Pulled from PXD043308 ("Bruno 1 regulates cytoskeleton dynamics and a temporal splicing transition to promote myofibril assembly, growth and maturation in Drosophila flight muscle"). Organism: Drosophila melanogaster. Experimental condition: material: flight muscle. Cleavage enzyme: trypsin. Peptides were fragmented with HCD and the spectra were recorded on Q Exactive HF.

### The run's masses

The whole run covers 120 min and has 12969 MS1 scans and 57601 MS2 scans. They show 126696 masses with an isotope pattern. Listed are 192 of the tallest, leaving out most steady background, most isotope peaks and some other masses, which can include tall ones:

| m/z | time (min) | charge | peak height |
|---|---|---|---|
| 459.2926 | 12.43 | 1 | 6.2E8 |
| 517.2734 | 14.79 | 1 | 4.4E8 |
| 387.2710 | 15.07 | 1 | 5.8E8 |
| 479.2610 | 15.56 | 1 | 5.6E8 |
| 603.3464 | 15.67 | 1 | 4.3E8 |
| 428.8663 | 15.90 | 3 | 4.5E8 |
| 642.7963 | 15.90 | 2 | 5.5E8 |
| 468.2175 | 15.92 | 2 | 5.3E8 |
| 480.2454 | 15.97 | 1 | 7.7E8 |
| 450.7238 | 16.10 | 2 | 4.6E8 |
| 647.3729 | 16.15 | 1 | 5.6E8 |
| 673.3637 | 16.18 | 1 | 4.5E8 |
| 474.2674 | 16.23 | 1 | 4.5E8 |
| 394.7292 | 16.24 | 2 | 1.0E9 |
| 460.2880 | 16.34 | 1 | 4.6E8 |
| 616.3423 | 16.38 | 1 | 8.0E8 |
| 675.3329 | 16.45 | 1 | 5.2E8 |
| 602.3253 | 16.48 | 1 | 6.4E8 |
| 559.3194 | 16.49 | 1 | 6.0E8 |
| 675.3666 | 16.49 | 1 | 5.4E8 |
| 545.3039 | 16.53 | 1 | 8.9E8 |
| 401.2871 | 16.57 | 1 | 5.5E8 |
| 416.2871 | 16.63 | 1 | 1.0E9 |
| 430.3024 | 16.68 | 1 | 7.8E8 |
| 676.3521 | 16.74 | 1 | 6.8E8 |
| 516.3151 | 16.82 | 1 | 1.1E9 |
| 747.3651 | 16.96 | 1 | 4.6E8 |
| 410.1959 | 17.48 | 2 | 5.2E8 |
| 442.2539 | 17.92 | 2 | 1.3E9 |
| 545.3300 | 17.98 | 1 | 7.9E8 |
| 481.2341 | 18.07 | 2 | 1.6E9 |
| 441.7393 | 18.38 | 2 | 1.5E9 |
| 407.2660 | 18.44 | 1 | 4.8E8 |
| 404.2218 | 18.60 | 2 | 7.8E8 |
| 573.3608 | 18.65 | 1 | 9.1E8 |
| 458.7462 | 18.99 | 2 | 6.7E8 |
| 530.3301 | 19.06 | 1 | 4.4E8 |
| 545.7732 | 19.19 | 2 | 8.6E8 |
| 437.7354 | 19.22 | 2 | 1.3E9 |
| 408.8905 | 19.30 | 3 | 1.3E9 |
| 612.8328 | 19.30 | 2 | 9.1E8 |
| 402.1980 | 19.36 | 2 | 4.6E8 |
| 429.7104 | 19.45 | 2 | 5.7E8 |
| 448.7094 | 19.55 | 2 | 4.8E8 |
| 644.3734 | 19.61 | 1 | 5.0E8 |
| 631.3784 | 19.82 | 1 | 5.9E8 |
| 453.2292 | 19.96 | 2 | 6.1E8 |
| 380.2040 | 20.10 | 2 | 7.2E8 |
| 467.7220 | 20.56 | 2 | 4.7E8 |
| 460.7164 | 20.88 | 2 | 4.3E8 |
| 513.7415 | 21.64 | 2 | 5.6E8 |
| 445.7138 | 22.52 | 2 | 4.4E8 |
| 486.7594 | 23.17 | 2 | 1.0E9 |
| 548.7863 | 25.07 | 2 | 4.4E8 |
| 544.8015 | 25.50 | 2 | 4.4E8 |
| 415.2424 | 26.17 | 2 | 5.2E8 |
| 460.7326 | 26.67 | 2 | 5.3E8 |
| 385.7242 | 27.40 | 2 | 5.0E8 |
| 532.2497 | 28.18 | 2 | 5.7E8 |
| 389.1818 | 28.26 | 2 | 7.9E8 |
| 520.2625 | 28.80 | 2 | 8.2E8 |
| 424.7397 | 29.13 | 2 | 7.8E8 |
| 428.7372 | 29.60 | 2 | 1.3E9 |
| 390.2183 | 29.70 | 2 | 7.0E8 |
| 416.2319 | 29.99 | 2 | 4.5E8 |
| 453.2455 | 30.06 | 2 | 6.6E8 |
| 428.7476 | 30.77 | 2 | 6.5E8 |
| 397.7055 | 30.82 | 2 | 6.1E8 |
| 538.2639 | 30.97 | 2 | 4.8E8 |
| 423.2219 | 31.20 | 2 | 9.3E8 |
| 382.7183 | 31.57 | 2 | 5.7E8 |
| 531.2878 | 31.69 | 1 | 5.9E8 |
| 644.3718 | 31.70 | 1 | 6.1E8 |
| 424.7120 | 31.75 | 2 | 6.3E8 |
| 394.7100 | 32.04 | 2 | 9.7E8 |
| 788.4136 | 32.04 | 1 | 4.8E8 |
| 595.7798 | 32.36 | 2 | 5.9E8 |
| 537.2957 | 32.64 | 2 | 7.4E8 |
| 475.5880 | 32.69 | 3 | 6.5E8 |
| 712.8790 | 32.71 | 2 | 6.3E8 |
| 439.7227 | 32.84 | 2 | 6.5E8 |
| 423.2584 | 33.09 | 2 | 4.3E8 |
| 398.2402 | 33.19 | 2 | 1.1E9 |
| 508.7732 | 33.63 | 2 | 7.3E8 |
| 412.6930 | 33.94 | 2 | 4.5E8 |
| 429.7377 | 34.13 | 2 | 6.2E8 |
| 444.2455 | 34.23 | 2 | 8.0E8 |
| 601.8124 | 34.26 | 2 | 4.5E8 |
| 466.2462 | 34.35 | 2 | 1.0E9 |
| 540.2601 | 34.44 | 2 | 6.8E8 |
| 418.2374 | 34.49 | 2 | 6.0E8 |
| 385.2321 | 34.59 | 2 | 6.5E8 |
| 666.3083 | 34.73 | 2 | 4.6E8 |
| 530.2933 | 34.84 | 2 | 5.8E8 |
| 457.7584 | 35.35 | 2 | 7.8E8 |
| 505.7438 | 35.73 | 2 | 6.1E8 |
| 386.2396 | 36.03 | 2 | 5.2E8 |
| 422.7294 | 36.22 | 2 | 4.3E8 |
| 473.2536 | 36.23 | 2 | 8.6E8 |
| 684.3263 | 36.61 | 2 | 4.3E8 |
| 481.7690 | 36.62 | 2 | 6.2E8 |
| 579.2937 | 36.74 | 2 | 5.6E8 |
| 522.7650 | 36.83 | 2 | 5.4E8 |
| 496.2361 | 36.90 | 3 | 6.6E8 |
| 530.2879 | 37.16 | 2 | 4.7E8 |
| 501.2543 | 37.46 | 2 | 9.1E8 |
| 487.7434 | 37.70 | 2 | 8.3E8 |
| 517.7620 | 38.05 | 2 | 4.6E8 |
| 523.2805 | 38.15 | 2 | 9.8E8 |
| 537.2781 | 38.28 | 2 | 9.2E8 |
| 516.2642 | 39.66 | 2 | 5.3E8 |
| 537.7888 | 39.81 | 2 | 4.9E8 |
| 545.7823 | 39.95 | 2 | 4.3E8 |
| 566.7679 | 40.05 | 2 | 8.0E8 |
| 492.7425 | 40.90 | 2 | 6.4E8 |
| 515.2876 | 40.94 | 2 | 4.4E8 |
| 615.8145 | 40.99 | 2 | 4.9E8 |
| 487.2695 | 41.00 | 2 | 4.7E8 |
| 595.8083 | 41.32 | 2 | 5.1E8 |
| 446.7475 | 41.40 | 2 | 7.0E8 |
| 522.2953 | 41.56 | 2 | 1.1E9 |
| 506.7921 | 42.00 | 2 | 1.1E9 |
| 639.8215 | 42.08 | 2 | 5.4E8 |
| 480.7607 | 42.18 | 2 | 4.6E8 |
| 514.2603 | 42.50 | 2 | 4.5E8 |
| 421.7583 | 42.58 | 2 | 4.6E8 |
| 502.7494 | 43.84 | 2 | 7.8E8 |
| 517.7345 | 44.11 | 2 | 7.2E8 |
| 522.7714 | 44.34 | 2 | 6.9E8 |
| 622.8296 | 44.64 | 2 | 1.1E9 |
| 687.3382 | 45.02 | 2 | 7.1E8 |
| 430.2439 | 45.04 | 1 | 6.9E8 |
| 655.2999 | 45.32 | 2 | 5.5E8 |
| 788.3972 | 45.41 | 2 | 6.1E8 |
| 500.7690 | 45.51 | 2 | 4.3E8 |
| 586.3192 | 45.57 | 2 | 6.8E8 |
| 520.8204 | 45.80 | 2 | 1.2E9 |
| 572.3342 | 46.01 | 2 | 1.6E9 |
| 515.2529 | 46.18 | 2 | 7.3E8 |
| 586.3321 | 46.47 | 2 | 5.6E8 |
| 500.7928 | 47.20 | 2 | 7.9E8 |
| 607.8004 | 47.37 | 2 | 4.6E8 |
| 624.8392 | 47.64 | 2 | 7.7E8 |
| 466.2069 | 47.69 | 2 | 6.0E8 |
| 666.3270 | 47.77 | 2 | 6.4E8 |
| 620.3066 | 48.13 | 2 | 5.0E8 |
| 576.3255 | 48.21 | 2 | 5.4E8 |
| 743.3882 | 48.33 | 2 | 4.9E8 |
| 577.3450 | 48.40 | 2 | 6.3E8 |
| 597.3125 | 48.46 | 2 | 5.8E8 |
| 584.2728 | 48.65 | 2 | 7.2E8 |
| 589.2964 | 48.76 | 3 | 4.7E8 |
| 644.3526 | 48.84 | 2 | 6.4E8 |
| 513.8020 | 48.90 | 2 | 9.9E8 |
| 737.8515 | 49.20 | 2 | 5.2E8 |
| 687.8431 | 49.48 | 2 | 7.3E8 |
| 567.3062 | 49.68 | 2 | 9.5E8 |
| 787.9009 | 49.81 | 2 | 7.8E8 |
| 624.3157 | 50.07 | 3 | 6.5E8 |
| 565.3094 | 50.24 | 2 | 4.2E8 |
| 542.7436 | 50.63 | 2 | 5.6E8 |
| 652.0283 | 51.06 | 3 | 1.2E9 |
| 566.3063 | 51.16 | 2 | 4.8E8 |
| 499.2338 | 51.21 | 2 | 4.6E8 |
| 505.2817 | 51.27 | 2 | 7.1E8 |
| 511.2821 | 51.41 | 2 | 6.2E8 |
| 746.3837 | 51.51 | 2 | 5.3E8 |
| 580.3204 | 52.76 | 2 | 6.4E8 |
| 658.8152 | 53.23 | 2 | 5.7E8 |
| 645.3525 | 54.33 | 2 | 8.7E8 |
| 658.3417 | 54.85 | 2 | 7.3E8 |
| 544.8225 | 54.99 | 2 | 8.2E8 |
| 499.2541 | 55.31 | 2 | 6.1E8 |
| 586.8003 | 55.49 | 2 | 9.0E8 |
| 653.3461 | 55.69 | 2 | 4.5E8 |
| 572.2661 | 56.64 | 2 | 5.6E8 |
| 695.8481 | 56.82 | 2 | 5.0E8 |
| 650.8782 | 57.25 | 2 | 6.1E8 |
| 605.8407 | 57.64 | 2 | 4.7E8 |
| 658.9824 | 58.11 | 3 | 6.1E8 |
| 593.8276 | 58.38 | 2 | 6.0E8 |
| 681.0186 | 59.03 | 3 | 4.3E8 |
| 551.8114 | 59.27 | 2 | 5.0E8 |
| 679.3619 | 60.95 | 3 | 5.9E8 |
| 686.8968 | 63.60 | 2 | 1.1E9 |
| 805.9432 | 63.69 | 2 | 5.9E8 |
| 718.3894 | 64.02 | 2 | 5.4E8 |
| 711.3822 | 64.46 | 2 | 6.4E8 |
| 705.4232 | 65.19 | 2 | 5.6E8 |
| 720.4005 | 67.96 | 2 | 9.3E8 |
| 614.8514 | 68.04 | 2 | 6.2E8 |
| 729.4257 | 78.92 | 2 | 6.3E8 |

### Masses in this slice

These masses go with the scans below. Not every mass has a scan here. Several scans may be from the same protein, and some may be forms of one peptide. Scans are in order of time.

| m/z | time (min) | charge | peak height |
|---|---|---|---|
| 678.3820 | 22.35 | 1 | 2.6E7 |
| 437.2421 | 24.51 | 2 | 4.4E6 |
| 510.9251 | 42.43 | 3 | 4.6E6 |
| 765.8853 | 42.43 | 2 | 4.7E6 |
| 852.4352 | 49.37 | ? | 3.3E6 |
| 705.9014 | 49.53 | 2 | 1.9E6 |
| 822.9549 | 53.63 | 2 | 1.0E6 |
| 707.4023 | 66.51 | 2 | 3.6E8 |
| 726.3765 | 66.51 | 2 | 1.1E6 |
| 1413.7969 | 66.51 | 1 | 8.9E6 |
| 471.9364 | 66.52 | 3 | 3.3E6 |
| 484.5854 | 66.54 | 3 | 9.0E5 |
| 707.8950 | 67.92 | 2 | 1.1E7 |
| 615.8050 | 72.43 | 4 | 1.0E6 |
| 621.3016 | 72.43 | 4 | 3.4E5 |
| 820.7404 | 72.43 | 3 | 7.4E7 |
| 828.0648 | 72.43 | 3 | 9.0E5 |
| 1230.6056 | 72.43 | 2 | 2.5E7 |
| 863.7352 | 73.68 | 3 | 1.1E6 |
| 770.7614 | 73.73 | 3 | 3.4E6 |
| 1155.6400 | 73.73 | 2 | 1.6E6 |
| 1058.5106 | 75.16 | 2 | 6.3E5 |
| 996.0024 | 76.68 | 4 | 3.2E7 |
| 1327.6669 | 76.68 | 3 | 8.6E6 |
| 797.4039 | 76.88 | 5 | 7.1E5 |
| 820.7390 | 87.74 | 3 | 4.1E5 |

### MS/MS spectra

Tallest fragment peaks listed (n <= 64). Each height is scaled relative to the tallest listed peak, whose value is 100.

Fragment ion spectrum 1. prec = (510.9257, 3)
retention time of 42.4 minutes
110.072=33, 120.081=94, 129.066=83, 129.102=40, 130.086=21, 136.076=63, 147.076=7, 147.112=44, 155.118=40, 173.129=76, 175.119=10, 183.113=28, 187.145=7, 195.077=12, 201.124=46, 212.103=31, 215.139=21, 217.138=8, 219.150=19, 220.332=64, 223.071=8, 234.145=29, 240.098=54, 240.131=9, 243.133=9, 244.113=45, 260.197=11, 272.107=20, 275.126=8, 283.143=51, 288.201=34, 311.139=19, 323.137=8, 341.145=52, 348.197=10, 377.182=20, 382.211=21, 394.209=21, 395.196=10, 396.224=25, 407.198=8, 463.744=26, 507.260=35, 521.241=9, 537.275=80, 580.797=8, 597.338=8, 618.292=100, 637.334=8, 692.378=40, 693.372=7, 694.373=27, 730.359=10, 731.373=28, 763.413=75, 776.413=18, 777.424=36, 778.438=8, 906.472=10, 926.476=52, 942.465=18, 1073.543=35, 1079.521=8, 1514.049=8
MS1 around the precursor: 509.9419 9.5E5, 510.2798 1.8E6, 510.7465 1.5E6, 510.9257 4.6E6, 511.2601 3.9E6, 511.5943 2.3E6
Identified fragments: [(147.112, "y1"), (234.145, "y2"), (507.260, "y4"), (692.378, "y5"), (763.413, "y6"), (382.211, "y6++"), (926.476, "y7"), (463.744, "y7++"), (1073.543, "y8"), (537.275, "y8++"), (637.334, "y10++"), (129.102, "y1-H2O"), (130.086, "y1-NH3"), (240.098, "b2-H2O"), (341.145, "b3-H2O"), (120.081, "imm. F"), (136.076, "imm. Y")]
Candidate sequences: {"EQTVFYAK[Carbamidomethyl]C[Carbamidomethyl]LSK": "good"}

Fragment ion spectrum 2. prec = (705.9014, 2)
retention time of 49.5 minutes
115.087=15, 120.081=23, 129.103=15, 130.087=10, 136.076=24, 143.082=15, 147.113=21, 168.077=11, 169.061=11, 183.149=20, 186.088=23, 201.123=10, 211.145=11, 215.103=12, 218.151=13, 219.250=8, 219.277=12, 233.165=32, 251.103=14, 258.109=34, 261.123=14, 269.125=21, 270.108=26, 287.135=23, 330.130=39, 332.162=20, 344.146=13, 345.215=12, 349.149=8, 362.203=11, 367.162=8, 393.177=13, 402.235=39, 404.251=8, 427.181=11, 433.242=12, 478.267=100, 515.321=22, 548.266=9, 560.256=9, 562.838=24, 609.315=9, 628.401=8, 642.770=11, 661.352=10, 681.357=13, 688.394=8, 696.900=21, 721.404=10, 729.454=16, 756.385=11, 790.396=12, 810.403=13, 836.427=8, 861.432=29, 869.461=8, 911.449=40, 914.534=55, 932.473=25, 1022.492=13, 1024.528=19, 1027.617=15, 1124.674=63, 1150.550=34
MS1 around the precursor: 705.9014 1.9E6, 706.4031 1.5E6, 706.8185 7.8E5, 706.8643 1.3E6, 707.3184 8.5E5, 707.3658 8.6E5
Identified fragments: [(147.113, "y1"), (345.215, "y3"), (402.235, "y4"), (515.321, "y5"), (628.401, "y6"), (729.454, "y7"), (914.534, "y9"), (1027.617, "y10"), (1124.674, "y11"), (562.838, "y11++"), (186.088, "b2"), (287.135, "b3"), (129.103, "y1-H2O"), (130.087, "y1-NH3"), (168.077, "b2-H2O"), (169.061, "b2-NH3"), (269.125, "b3-H2O"), (270.108, "b3-NH3"), (367.162, "b4-NH3"), (696.900, "parent-H2O++")]
Candidate sequences: {"QGTPLGQTILGPTK": "firm"}

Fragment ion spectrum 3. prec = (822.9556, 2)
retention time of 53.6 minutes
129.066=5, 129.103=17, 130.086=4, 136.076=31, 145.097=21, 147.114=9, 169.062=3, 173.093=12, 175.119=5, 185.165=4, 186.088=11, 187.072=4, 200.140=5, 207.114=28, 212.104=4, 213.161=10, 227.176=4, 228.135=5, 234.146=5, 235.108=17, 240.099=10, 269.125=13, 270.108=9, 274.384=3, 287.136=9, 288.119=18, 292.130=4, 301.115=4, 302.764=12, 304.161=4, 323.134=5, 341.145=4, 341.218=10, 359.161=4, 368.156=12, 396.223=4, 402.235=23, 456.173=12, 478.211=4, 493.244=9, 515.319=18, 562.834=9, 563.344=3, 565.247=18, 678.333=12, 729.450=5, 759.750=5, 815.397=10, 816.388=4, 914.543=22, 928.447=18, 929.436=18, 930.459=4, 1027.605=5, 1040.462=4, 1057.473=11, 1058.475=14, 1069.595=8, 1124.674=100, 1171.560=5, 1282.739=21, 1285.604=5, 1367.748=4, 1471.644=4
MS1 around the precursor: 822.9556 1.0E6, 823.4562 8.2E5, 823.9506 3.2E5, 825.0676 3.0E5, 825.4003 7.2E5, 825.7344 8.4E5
Against scan 2, the neutral mass is about 234.11 Da heavier. Recurring here: scan 2's y1, y4, y5, y7, y9, y10, y11 and y11++.
Identified fragments: [(147.114, "y1"), (402.235, "y4"), (515.319, "y5"), (729.450, "y7"), (914.543, "y9"), (1027.605, "y10"), (1124.674, "y11"), (562.834, "y11++"), (1282.739, "y13"), (235.108, "b2"), (129.103, "y1-H2O"), (130.086, "y1-NH3"), (207.114, "a2"), (186.088, "int. QG"), (227.176, "int. IL"), (269.125, "int. QGT-H2O"), (287.136, "int. QGT"), (292.130, "int. YQ"), (396.223, "int. PLGQ"), (136.076, "imm. Y")]
Candidate sequences: {"AYQGTPLGQTILGPTK": "firm"}

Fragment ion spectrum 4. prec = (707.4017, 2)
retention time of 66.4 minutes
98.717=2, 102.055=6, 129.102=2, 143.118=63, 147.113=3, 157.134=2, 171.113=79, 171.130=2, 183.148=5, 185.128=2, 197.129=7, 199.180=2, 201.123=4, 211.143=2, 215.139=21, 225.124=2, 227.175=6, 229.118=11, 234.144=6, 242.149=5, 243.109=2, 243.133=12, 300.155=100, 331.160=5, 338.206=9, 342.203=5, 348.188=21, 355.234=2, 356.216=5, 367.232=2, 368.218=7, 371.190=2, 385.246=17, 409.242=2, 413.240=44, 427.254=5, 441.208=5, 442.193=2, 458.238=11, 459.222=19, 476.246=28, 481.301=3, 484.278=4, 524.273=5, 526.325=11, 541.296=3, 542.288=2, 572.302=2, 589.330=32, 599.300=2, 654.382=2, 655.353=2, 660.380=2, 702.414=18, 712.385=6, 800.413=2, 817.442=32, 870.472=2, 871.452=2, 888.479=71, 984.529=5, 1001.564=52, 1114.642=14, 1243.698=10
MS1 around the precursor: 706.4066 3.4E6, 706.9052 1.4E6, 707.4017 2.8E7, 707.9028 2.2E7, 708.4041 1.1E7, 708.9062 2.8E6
Identified fragments: [(147.113, "y1"), (234.144, "y2"), (348.188, "y3"), (476.246, "y4"), (589.330, "y5"), (702.414, "y6"), (817.442, "y7"), (888.479, "y8"), (1001.564, "y9"), (1114.642, "y10"), (1243.698, "y11"), (171.113, "b2"), (300.155, "b3"), (413.240, "b4"), (526.325, "b5"), (712.385, "b7"), (129.102, "y1-H2O"), (331.160, "y3-NH3"), (458.238, "y4-H2O"), (459.222, "y4-NH3"), (572.302, "y5-NH3"), (800.413, "y7-NH3"), (870.472, "y8-H2O"), (871.452, "y8-NH3"), (984.529, "y9-NH3"), (143.118, "a2"), (385.246, "a4"), (157.134, "int. LA-CO"), (185.128, "int. LA"), (199.180, "int. IL-CO"), (201.123, "int. VE-CO"), (215.139, "int. EI-CO"), (225.124, "int. EI-H2O"), (227.175, "int. IL"), (229.118, "int. VE"), (242.149, "int. IQ"), (243.109, "int. QN"), (243.133, "int. EI"), (338.206, "int. EIL-H2O"), (342.203, "int. VEI"), (355.234, "int. IIQ"), (356.216, "int. EIL"), (427.254, "int. EILA"), (102.055, "imm. E")]
Candidate sequences: {"AVEILADIIQNSK": "firm"}

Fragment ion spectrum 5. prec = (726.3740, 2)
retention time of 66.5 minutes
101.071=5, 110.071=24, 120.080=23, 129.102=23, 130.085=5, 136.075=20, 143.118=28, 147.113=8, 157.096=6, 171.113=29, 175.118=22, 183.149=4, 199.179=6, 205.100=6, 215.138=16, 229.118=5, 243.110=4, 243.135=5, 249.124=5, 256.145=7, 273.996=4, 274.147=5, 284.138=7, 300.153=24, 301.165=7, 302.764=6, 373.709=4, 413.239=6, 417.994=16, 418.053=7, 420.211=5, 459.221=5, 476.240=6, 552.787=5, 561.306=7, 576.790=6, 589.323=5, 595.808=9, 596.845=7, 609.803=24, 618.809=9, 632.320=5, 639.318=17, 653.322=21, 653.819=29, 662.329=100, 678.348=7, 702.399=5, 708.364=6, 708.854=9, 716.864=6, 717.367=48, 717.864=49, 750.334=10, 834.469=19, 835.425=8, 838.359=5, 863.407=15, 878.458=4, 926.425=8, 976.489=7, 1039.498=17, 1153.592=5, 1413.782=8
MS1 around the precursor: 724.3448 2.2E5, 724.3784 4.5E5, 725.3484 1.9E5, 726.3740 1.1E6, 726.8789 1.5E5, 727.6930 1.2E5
Relative to scan 4, this peptide measures about 37.94 Da heavier. Recurring here: that scan's b2, b3, b4, y1, y4, y5 and y6. Shifted by that mass: that scan's b7 to 750.334, y8 to 926.425, y9 to 1039.498.
Identified fragments: [(147.113, "y1"), (476.240, "y4"), (589.323, "y5"), (702.399, "y6"), (926.425, "y8"), (1039.498, "y9"), (576.790, "y10++"), (171.113, "b2"), (300.153, "b3"), (413.239, "b4"), (750.334, "b7"), (863.407, "b8"), (976.489, "b9"), (129.102, "y1-H2O"), (130.085, "y1-NH3"), (459.221, "y4-NH3"), (838.359, "y7-NH3"), (632.320, "y11-H2O++"), (143.118, "a2"), (717.367, "parent-H2O++"), (717.864, "parent-NH3++"), (101.071, "imm. Q")]
Candidate sequences: {"AVEILADIIQNSK, carrying a calcium ion in place of two protons (+37.947 Da) at an undetermined site": "good"}

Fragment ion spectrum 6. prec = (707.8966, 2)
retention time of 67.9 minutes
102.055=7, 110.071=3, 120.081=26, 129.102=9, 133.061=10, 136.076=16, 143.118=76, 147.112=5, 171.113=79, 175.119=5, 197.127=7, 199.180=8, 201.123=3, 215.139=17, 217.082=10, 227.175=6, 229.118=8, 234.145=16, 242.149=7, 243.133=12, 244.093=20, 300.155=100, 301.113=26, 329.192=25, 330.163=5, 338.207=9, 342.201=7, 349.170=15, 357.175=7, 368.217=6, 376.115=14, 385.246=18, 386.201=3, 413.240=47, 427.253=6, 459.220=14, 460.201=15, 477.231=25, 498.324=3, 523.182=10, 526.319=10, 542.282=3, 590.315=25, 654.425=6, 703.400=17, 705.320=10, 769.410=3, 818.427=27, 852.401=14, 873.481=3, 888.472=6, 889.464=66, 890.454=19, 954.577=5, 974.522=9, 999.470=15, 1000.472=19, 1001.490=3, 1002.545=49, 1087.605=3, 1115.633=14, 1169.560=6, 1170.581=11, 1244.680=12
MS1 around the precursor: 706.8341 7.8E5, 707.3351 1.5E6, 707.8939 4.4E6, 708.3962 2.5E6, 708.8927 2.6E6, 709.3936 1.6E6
Against scan 4, the neutral mass is about 0.99 Da heavier. Recurring here: scan 4's b2, b3, b4, b5, y1 and y2. Moved by the same mass: that scan's y3 to 349.170, y4 to 477.231, y5 to 590.315, y6 to 703.400, y7 to 818.427.
Identified fragments: [(147.112, "y1"), (234.145, "y2"), (349.170, "y3"), (477.231, "y4"), (590.315, "y5"), (703.400, "y6"), (818.427, "y7"), (889.464, "y8"), (1002.545, "y9"), (1115.633, "y10"), (1244.680, "y11"), (171.113, "b2"), (300.155, "b3"), (413.240, "b4"), (526.319, "b5"), (129.102, "y1-H2O"), (459.220, "y4-H2O"), (460.201, "y4-NH3"), (143.118, "a2"), (385.246, "a4"), (199.180, "int. IL-CO"), (201.123, "int. VE-CO"), (215.139, "int. EI-CO"), (227.175, "int. IL"), (229.118, "int. VE"), (242.149, "int. IQ"), (243.133, "int. EI"), (244.093, "int. QN[Deamidated]"), (342.201, "int. VEI"), (357.175, "int. IQN[Deamidated]"), (427.253, "int. EILA"), (102.055, "imm. E")]
Candidate sequences: {"AVEILADIIQN[Deamidated]SK": "firm"}

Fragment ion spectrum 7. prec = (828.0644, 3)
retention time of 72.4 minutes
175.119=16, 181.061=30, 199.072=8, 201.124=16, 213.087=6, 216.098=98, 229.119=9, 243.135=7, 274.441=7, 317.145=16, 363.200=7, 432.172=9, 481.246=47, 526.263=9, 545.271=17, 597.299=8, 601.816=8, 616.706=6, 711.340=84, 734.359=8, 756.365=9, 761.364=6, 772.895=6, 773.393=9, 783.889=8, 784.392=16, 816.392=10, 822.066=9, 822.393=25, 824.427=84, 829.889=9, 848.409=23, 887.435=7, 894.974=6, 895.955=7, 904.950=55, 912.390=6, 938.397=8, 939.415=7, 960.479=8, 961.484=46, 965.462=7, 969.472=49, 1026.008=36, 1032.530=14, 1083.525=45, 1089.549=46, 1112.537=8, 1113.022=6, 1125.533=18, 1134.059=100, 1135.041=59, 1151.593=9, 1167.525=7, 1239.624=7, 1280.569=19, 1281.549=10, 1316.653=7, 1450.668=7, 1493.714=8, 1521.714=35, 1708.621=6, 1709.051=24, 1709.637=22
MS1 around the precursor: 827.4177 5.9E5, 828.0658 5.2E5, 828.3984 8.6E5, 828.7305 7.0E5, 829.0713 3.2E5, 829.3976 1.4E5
Identified fragments: [(175.119, "y1"), (363.200, "y3"), (526.263, "y4"), (597.299, "y5"), (711.340, "y6"), (824.427, "y7"), (961.484, "y8"), (481.246, "y8++"), (1032.530, "y9"), (1089.549, "y10"), (545.271, "y10++"), (601.816, "y11++"), (734.359, "y13++"), (783.889, "y14++"), (848.409, "y15++"), (904.950, "y16++"), (969.472, "y17++"), (1026.008, "y18++"), (1083.525, "y19++"), (1134.059, "y20++"), (756.365, "y20+++"), (216.098, "b2"), (317.145, "b3"), (432.172, "b4"), (1280.569, "b11"), (1450.668, "b13"), (1521.714, "b14"), (829.889, "b15++"), (895.955, "y16-H2O++"), (960.479, "y17-H2O++"), (1125.533, "y20-NH3++"), (199.072, "b2-NH3"), (1493.714, "a14"), (822.066, "parent-H2O+++"), (822.393, "parent-NH3+++"), (201.124, "int. DL-CO"), (229.119, "int. DL"), (243.135, "int. LE")]
Candidate sequences: {"SQTDLELEVENLGAHLNAYTSR + a sodium ion in place of a proton (+21.982 Da) (site open)": "good"}

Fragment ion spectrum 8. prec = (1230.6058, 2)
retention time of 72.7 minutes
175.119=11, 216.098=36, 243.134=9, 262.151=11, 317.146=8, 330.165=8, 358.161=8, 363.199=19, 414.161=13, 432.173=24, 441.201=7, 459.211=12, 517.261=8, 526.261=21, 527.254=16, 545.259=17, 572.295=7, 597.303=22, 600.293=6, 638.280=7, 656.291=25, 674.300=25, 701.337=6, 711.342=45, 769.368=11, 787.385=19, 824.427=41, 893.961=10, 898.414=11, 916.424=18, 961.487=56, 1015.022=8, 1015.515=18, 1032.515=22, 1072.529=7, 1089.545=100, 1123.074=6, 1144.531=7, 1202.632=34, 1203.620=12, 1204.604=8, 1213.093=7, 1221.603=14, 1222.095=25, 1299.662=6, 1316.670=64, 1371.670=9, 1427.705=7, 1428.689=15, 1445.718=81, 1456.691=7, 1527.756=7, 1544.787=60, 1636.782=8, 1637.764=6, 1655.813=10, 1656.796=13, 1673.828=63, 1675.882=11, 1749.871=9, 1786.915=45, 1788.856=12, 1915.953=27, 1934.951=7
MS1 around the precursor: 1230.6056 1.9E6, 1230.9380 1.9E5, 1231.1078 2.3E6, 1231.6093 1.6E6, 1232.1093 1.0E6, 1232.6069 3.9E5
Against scan 7, this peptide measures about 21.97 Da lighter. Shared peaks include that scan's y3, y4, y5, y6, y7, y8, y9 and y10. Shifted by that mass, divided by the ion's charge: scan 7's b13 to 1428.689, y16++ to 893.961, y18++ to 1015.022, y19++ to 1072.529, y20++ to 1123.074.
Identified fragments: [(175.119, "y1"), (262.151, "y2"), (363.199, "y3"), (526.261, "y4"), (597.303, "y5"), (711.342, "y6"), (824.427, "y7"), (961.487, "y8"), (1032.515, "y9"), (1089.545, "y10"), (1202.632, "y11"), (1316.670, "y12"), (1445.718, "y13"), (1544.787, "y14"), (1673.828, "y15"), (1786.915, "y16"), (893.961, "y16++"), (1915.953, "y17"), (1015.022, "y18++"), (1072.529, "y19++"), (1123.074, "y20++"), (216.098, "b2"), (317.146, "b3"), (432.173, "b4"), (545.259, "b5"), (674.300, "b6"), (787.385, "b7"), (916.424, "b8"), (1144.531, "b10"), (1371.670, "b12"), (1428.689, "b13"), (1636.782, "b15"), (1749.871, "b16"), (1934.951, "b18"), (1427.705, "y13-H2O"), (1527.756, "y14-NH3"), (1655.813, "y15-H2O"), (1656.796, "y15-NH3"), (414.161, "b4-H2O"), (656.291, "b6-H2O"), (769.368, "b7-H2O"), (898.414, "b8-H2O"), (517.261, "a5"), (1221.603, "parent-H2O++"), (1222.095, "parent-NH3++"), (243.134, "int. LE"), (330.165, "int. TDL"), (358.161, "int. DLE"), (459.211, "int. TDLE"), (1015.515, "y18++ iso1")]
Candidate sequences: {"SQTDLELEVENLGAHLNAYTSR": "firm"}

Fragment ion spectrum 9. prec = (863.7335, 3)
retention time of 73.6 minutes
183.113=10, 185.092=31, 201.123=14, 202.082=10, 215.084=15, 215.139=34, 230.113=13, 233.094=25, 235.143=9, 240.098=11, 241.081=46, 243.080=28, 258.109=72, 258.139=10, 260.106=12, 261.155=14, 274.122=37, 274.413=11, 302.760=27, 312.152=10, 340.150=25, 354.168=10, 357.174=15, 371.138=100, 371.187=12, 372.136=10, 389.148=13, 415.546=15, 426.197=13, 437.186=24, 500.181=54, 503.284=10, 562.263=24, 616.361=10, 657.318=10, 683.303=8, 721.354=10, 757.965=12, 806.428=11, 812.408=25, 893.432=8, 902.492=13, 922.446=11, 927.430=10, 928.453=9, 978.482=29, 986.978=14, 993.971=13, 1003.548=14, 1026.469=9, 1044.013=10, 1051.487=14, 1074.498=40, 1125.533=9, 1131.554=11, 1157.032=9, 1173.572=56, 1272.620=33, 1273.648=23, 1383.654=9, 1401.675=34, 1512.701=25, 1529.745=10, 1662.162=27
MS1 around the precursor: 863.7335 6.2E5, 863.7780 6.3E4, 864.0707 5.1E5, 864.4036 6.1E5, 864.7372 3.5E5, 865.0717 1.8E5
Identified fragments: [(354.168, "y3"), (562.263, "y5"), (812.408, "y7"), (927.430, "y8"), (1074.498, "y9"), (1173.572, "y10"), (1272.620, "y11"), (1401.675, "y12"), (1529.745, "y13"), (922.446, "y16++"), (986.978, "y17++"), (389.148, "b3"), (1383.654, "y12-H2O"), (1512.701, "y13-NH3"), (243.080, "b2-H2O"), (371.138, "b3-H2O"), (500.181, "b4-H2O"), (233.094, "a2"), (202.082, "int. SN"), (230.113, "int. QE-CO"), (240.098, "int. QE-H2O"), (258.109, "int. QE"), (260.106, "int. MQ"), (357.174, "int. QEV")]
Candidate sequences: {"EMQEVESNLQEVVFDHLHATAY": "good"}

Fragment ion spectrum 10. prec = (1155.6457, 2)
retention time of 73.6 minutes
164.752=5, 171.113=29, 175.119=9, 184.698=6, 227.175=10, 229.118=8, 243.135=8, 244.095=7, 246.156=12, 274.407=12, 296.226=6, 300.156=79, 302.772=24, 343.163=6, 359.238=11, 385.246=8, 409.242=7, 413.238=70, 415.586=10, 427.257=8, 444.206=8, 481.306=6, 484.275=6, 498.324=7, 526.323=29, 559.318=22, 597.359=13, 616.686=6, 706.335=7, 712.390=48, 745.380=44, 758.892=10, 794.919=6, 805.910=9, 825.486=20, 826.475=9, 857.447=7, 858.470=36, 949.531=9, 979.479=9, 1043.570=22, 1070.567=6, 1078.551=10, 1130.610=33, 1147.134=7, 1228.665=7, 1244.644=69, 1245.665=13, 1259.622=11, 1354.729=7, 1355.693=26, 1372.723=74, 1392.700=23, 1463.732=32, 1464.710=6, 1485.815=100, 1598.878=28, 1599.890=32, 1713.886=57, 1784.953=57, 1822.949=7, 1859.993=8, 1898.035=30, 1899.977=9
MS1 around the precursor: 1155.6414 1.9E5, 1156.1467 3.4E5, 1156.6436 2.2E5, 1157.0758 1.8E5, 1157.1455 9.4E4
Against scan 4, the neutral mass is about 896.49 Da heavier. The peaks in common include that scan's b2, b3, b4, b5 and b7. Moved by the same mass: that scan's y2 to 1130.610 (y10 here), y4 to 1372.723 (y12 here), y5 to 1485.815 (y13 here), y6 to 1598.878 (y14 here), y8 to 1784.953 (y16 here).
Identified fragments: [(175.119, "y1"), (246.156, "y2"), (359.238, "y3"), (559.318, "y5"), (745.380, "y7"), (858.470, "y8"), (1043.570, "y9"), (1130.610, "y10"), (1244.644, "y11"), (1372.723, "y12"), (1485.815, "y13"), (1598.878, "y14"), (1713.886, "y15"), (857.447, "y15++"), (1784.953, "y16"), (1898.035, "y17"), (949.531, "y17++"), (1070.567, "y19++"), (171.113, "b2"), (300.156, "b3"), (413.238, "b4"), (526.323, "b5"), (597.359, "b6"), (712.390, "b7"), (825.486, "b8"), (1354.729, "y12-H2O"), (1355.693, "y12-NH3"), (385.246, "a4"), (1147.134, "parent-NH3++"), (227.175, "int. IL"), (229.118, "int. VE"), (243.135, "int. EI"), (427.257, "int. EILA"), (1599.890, "y14 iso1")]
Candidate sequences: {"AVEILADIIQNSK[Carbamidomethyl]LGEAEIAR": "good"}

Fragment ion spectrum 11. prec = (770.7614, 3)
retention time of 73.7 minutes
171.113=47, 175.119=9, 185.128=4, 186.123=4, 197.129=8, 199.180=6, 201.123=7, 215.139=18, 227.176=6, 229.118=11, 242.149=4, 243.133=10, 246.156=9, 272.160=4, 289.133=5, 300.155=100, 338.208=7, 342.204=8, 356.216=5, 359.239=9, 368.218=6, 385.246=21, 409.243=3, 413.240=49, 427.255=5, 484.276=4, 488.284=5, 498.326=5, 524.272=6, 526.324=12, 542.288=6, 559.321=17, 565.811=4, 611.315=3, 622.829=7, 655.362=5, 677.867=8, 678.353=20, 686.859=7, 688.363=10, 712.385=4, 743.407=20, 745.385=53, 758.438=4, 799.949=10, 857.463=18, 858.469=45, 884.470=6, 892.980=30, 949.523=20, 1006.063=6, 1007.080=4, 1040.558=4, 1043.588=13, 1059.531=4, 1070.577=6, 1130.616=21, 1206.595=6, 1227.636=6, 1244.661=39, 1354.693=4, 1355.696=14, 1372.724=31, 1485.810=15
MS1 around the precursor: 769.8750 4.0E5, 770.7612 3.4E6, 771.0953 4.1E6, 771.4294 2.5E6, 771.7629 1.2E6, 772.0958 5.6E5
The same neutral mass as scan 10, at another charge and at about the same time. Shared peaks include that scan's y9, y10, y11, y12, y13, y15++, y17++ and y19++.
Identified fragments: [(175.119, "y1"), (246.156, "y2"), (359.239, "y3"), (488.284, "y4"), (559.321, "y5"), (688.363, "y6"), (745.385, "y7"), (858.469, "y8"), (1043.588, "y9"), (1130.616, "y10"), (565.811, "y10++"), (1244.661, "y11"), (622.829, "y11++"), (1372.724, "y12"), (686.859, "y12++"), (1485.810, "y13"), (743.407, "y13++"), (799.949, "y14++"), (857.463, "y15++"), (892.980, "y16++"), (949.523, "y17++"), (1006.063, "y18++"), (1070.577, "y19++"), (171.113, "b2"), (300.155, "b3"), (413.240, "b4"), (526.324, "b5"), (712.385, "b7"), (542.288, "y5-NH3"), (1227.636, "y11-NH3"), (1355.696, "y12-NH3"), (678.353, "y12-NH3++"), (884.470, "y16-NH3++"), (272.160, "a3"), (385.246, "a4"), (498.326, "a5"), (185.128, "int. LA"), (199.180, "int. IL-CO"), (201.123, "int. VE-CO"), (215.139, "int. EI-CO"), (227.176, "int. IL"), (229.118, "int. VE"), (242.149, "int. IQ"), (243.133, "int. EI"), (338.208, "int. EIL-H2O"), (342.204, "int. VEI"), (356.216, "int. EIL"), (427.255, "int. EILA")]
Candidate sequences: {"AVEILADIIQNSK[Carbamidomethyl]LGEAEIAR": "good"}

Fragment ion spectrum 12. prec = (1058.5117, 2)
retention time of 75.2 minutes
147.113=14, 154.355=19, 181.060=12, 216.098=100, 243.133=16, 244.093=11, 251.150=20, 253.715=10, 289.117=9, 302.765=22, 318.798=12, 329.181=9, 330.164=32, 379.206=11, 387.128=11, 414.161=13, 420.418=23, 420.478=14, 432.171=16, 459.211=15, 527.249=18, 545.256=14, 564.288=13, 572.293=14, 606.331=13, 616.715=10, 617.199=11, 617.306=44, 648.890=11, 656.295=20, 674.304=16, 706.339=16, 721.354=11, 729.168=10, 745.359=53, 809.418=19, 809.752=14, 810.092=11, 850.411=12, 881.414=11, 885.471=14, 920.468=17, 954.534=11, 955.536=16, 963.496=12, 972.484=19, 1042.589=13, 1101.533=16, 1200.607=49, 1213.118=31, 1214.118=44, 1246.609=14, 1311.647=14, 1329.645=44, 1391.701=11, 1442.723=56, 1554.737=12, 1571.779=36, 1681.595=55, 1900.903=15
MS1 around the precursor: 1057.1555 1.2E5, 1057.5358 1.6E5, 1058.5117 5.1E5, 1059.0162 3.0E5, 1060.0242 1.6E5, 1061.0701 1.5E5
Relative to scan 8, this peptide measures about 344.19 Da lighter. The peaks in common include that scan's b2, b4, b5 and b6. Shifted by that mass: scan 8's y8 to 617.306 (y5 here), y10 to 745.359 (y7 here), y12 to 972.484 (y9 here), y13 to 1101.533 (y10 here), y14 to 1200.607 (y11 here).
Identified fragments: [(617.306, "y5"), (745.359, "y7"), (972.484, "y9"), (1101.533, "y10"), (1200.607, "y11"), (1329.645, "y12"), (1442.723, "y13"), (1571.779, "y14"), (1900.903, "y17"), (216.098, "b2"), (432.171, "b4"), (545.256, "b5"), (674.304, "b6"), (1311.647, "y12-H2O"), (1554.737, "y14-NH3"), (414.161, "b4-H2O"), (527.249, "b5-H2O"), (656.295, "b6-H2O"), (243.133, "int. LE"), (244.093, "int. EN"), (251.150, "int. HL"), (330.164, "int. TDL"), (379.206, "int. LGAH"), (459.211, "int. TDLE")]
Candidate sequences: {"SQTDLELEVENLGAHLNAY": "firm"}

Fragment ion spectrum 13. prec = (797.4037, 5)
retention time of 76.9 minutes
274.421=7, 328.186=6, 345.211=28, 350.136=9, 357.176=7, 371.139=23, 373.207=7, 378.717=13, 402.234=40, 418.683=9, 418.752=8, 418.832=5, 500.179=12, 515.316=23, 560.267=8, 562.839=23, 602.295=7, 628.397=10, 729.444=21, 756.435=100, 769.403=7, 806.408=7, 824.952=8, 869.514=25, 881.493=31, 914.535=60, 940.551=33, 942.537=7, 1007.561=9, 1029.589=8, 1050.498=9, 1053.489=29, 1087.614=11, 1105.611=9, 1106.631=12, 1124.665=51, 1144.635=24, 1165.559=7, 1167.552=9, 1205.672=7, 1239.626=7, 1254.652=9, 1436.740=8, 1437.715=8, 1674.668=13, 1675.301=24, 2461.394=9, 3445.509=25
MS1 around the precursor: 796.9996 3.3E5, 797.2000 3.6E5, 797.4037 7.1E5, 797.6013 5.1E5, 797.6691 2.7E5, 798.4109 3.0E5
Identified fragments: [(345.211, "y3"), (402.234, "y4"), (515.316, "y5"), (628.397, "y6"), (729.444, "y7"), (914.535, "y9"), (1124.665, "y11"), (562.839, "y11++"), (328.186, "y3-NH3"), (371.139, "b3-H2O"), (500.179, "b4-H2O"), (357.176, "int. QEV")]
Candidate sequences: {"EMQEVESNLQEVVFDHLHATAYQGTPLGQTILGPTK selected as M+2": "tentative"}

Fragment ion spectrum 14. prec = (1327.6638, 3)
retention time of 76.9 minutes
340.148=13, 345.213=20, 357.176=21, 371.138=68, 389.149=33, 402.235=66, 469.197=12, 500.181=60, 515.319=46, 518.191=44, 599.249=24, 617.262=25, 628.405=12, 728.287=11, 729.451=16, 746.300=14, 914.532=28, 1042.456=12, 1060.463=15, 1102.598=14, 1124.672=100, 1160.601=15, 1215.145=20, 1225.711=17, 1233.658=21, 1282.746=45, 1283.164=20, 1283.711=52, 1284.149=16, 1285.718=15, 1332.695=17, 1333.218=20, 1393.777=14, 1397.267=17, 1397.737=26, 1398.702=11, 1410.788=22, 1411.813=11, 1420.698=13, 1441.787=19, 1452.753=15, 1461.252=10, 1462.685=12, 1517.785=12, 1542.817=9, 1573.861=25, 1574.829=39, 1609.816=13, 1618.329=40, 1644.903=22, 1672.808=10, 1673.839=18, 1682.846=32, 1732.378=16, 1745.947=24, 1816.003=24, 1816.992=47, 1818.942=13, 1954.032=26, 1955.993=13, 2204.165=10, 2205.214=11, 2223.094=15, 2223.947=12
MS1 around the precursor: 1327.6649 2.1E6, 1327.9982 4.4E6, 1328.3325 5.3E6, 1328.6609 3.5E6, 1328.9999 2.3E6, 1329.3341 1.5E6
Against scan 9, the neutral mass is about 1391.79 Da heavier. The peaks in common include scan 9's b3. Shifted by that mass, divided by the ion's charge: scan 9's y3 to 1745.947 (y17 here), y5 to 1954.032 (y19 here), y7 to 2204.165 (y21 here), y16++ to 1618.329 (y30++ here), y17++ to 1682.846 (y31++ here).
Identified fragments: [(345.213, "y3"), (402.235, "y4"), (515.319, "y5"), (628.405, "y6"), (729.451, "y7"), (914.532, "y9"), (1124.672, "y11"), (1225.711, "y12"), (1282.746, "y13"), (1410.788, "y14"), (1573.861, "y15"), (1644.903, "y16"), (1745.947, "y17"), (1816.992, "y18"), (1954.032, "y19"), (2204.165, "y21"), (1102.598, "y21++"), (1233.658, "y23++"), (1283.164, "y24++"), (1332.695, "y25++"), (1461.252, "y27++"), (1517.785, "y28++"), (1574.829, "y29++"), (1618.329, "y30++"), (1682.846, "y31++"), (1732.378, "y32++"), (389.149, "b3"), (518.191, "b4"), (617.262, "b5"), (746.300, "b6"), (1060.463, "b9"), (1393.777, "y14-NH3"), (1452.753, "y27-NH3++"), (1609.816, "y30-NH3++"), (1673.839, "y31-H2O++"), (371.138, "b3-H2O"), (500.181, "b4-H2O"), (599.249, "b5-H2O"), (728.287, "b6-H2O"), (1042.456, "b9-H2O"), (357.176, "int. QEV")]
Candidate sequences: {"EMQEVESNLQEVVFDHLHATAYQGTPLGQTILGPTK": "firm"}

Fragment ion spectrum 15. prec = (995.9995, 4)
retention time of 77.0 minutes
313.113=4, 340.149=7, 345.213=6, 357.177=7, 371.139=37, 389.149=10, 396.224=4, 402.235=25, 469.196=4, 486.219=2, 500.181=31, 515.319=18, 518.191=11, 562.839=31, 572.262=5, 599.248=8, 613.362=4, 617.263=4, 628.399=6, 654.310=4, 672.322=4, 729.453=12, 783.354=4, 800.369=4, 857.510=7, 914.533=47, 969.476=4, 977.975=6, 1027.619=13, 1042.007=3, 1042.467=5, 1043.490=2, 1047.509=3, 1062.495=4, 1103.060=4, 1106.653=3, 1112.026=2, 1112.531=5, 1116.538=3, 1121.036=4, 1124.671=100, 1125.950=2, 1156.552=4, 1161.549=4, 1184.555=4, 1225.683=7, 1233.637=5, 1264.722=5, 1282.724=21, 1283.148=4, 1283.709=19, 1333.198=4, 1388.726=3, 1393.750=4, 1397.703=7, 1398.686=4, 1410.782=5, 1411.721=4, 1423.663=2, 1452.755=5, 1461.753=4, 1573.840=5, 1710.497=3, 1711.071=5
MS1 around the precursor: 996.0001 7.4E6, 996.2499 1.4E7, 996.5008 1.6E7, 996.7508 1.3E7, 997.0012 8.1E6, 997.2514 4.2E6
Same neutral mass as scan 14, at another charge and at about the same time. Shared peaks include scan 14's y6, y7, y9, y11, y13, y14, y15 and y23++.
Identified fragments: [(345.213, "y3"), (402.235, "y4"), (515.319, "y5"), (628.399, "y6"), (729.453, "y7"), (857.510, "y8"), (914.533, "y9"), (1027.619, "y10"), (1124.671, "y11"), (562.839, "y11++"), (613.362, "y12++"), (1282.724, "y13"), (1410.782, "y14"), (1573.840, "y15"), (1233.637, "y23++"), (389.149, "b3"), (518.191, "b4"), (617.263, "b5"), (1106.653, "y11-H2O"), (1264.722, "y13-H2O"), (1393.750, "y14-NH3"), (1388.726, "y26-NH3++"), (1452.755, "y27-NH3++"), (371.139, "b3-H2O"), (500.181, "b4-H2O"), (599.248, "b5-H2O"), (1042.467, "b9-H2O"), (357.177, "int. QEV"), (396.224, "int. PLGQ"), (486.219, "int. QEVE")]
Candidate sequences: {"EMQEVESNLQEVVFDHLHATAYQGTPLGQTILGPTK": "good"}

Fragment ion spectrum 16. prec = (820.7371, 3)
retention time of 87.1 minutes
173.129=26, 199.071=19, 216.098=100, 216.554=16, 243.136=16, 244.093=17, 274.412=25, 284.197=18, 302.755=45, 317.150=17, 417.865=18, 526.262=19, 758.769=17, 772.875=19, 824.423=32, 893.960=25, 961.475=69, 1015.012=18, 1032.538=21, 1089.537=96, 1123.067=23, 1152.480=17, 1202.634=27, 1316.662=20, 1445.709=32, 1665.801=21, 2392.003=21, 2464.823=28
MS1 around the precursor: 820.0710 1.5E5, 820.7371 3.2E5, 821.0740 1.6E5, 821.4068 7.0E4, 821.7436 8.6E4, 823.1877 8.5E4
Same neutral mass as scan 8, at another charge, but 14 min later. The peaks in common include scan 8's y8, y10, y11, y12, y13, y16++, y18++ and y20++.
Identified fragments: [(526.262, "y4"), (824.423, "y7"), (961.475, "y8"), (1032.538, "y9"), (1089.537, "y10"), (1202.634, "y11"), (1316.662, "y12"), (1445.709, "y13"), (893.960, "y16++"), (1015.012, "y18++"), (1123.067, "y20++"), (216.098, "b2"), (317.150, "b3"), (199.071, "b2-NH3"), (243.136, "int. LE"), (244.093, "int. EN")]
Candidate sequences: {"SQTDLELEVENLGAHLNAYTSR": "firm"}

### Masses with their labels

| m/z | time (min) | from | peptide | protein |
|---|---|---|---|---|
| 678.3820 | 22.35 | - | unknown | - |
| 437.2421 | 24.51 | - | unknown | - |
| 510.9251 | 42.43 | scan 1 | EQTVFYAK[Carbamidomethyl]C[Carbamidomethyl]LSK | UQCR-C1 |
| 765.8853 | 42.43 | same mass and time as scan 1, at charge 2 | EQTVFYAK[Carbamidomethyl]C[Carbamidomethyl]LSK | UQCR-C1 |
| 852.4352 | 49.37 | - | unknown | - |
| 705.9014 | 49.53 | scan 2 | QGTPLGQTILGPTK | UQCR-C1 |
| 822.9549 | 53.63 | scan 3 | AYQGTPLGQTILGPTK | UQCR-C1 |
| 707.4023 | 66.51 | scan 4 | AVEILADIIQNSK | UQCR-C1 |
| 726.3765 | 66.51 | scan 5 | AVEILADIIQNSK, carrying a calcium ion in place of two protons (+37.947 Da) at an undetermined site | UQCR-C1 |
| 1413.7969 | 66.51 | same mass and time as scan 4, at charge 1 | AVEILADIIQNSK | UQCR-C1 |
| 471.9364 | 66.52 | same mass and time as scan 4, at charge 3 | AVEILADIIQNSK | UQCR-C1 |
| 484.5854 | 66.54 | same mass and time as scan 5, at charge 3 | AVEILADIIQNSK with a calcium ion in place of two protons (+37.947 Da) (unlocalised) | UQCR-C1 |
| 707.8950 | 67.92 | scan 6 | AVEILADIIQN[Deamidated]SK | UQCR-C1 |
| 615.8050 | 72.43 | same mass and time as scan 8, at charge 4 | SQTDLELEVENLGAHLNAYTSR | UQCR-C1 |
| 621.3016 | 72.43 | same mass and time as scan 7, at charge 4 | SQTDLELEVENLGAHLNAYTSR with a sodium ion in place of a proton (+21.982 Da) (unlocalised) | UQCR-C1 |
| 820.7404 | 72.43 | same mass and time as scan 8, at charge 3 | SQTDLELEVENLGAHLNAYTSR | UQCR-C1 |
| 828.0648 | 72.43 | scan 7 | SQTDLELEVENLGAHLNAYTSR with a sodium ion in place of a proton (+21.982 Da); the site is not settled | UQCR-C1 |
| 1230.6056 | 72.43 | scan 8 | SQTDLELEVENLGAHLNAYTSR | UQCR-C1 |
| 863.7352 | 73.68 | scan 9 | EMQEVESNLQEVVFDHLHATAY | UQCR-C1 |
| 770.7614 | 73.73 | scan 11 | AVEILADIIQNSK[Carbamidomethyl]LGEAEIAR | UQCR-C1 |
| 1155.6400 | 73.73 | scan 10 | AVEILADIIQNSK[Carbamidomethyl]LGEAEIAR | UQCR-C1 |
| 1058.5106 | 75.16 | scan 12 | SQTDLELEVENLGAHLNAY | UQCR-C1 |
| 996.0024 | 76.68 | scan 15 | EMQEVESNLQEVVFDHLHATAYQGTPLGQTILGPTK | UQCR-C1 |
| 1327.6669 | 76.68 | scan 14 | EMQEVESNLQEVVFDHLHATAYQGTPLGQTILGPTK | UQCR-C1 |
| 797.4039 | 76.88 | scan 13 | EMQEVESNLQEVVFDHLHATAYQGTPLGQTILGPTK selected as M+2 (uncertain) | UQCR-C1, if the peptide is right |
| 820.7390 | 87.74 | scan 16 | SQTDLELEVENLGAHLNAYTSR | UQCR-C1 |

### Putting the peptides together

- Scans 1, 2, 3, 4, 5, 6, 7, 8, 9, 10, 11, 12, 14, 15 and 16: 9 peptides of Mitochondrial-processing peptidase subunit beta (UQCR-C1, Q9VFF0). These scans cover residues 98-131, 136-156 and 164-199 of its 470 residues. Scan 13 may belong here too.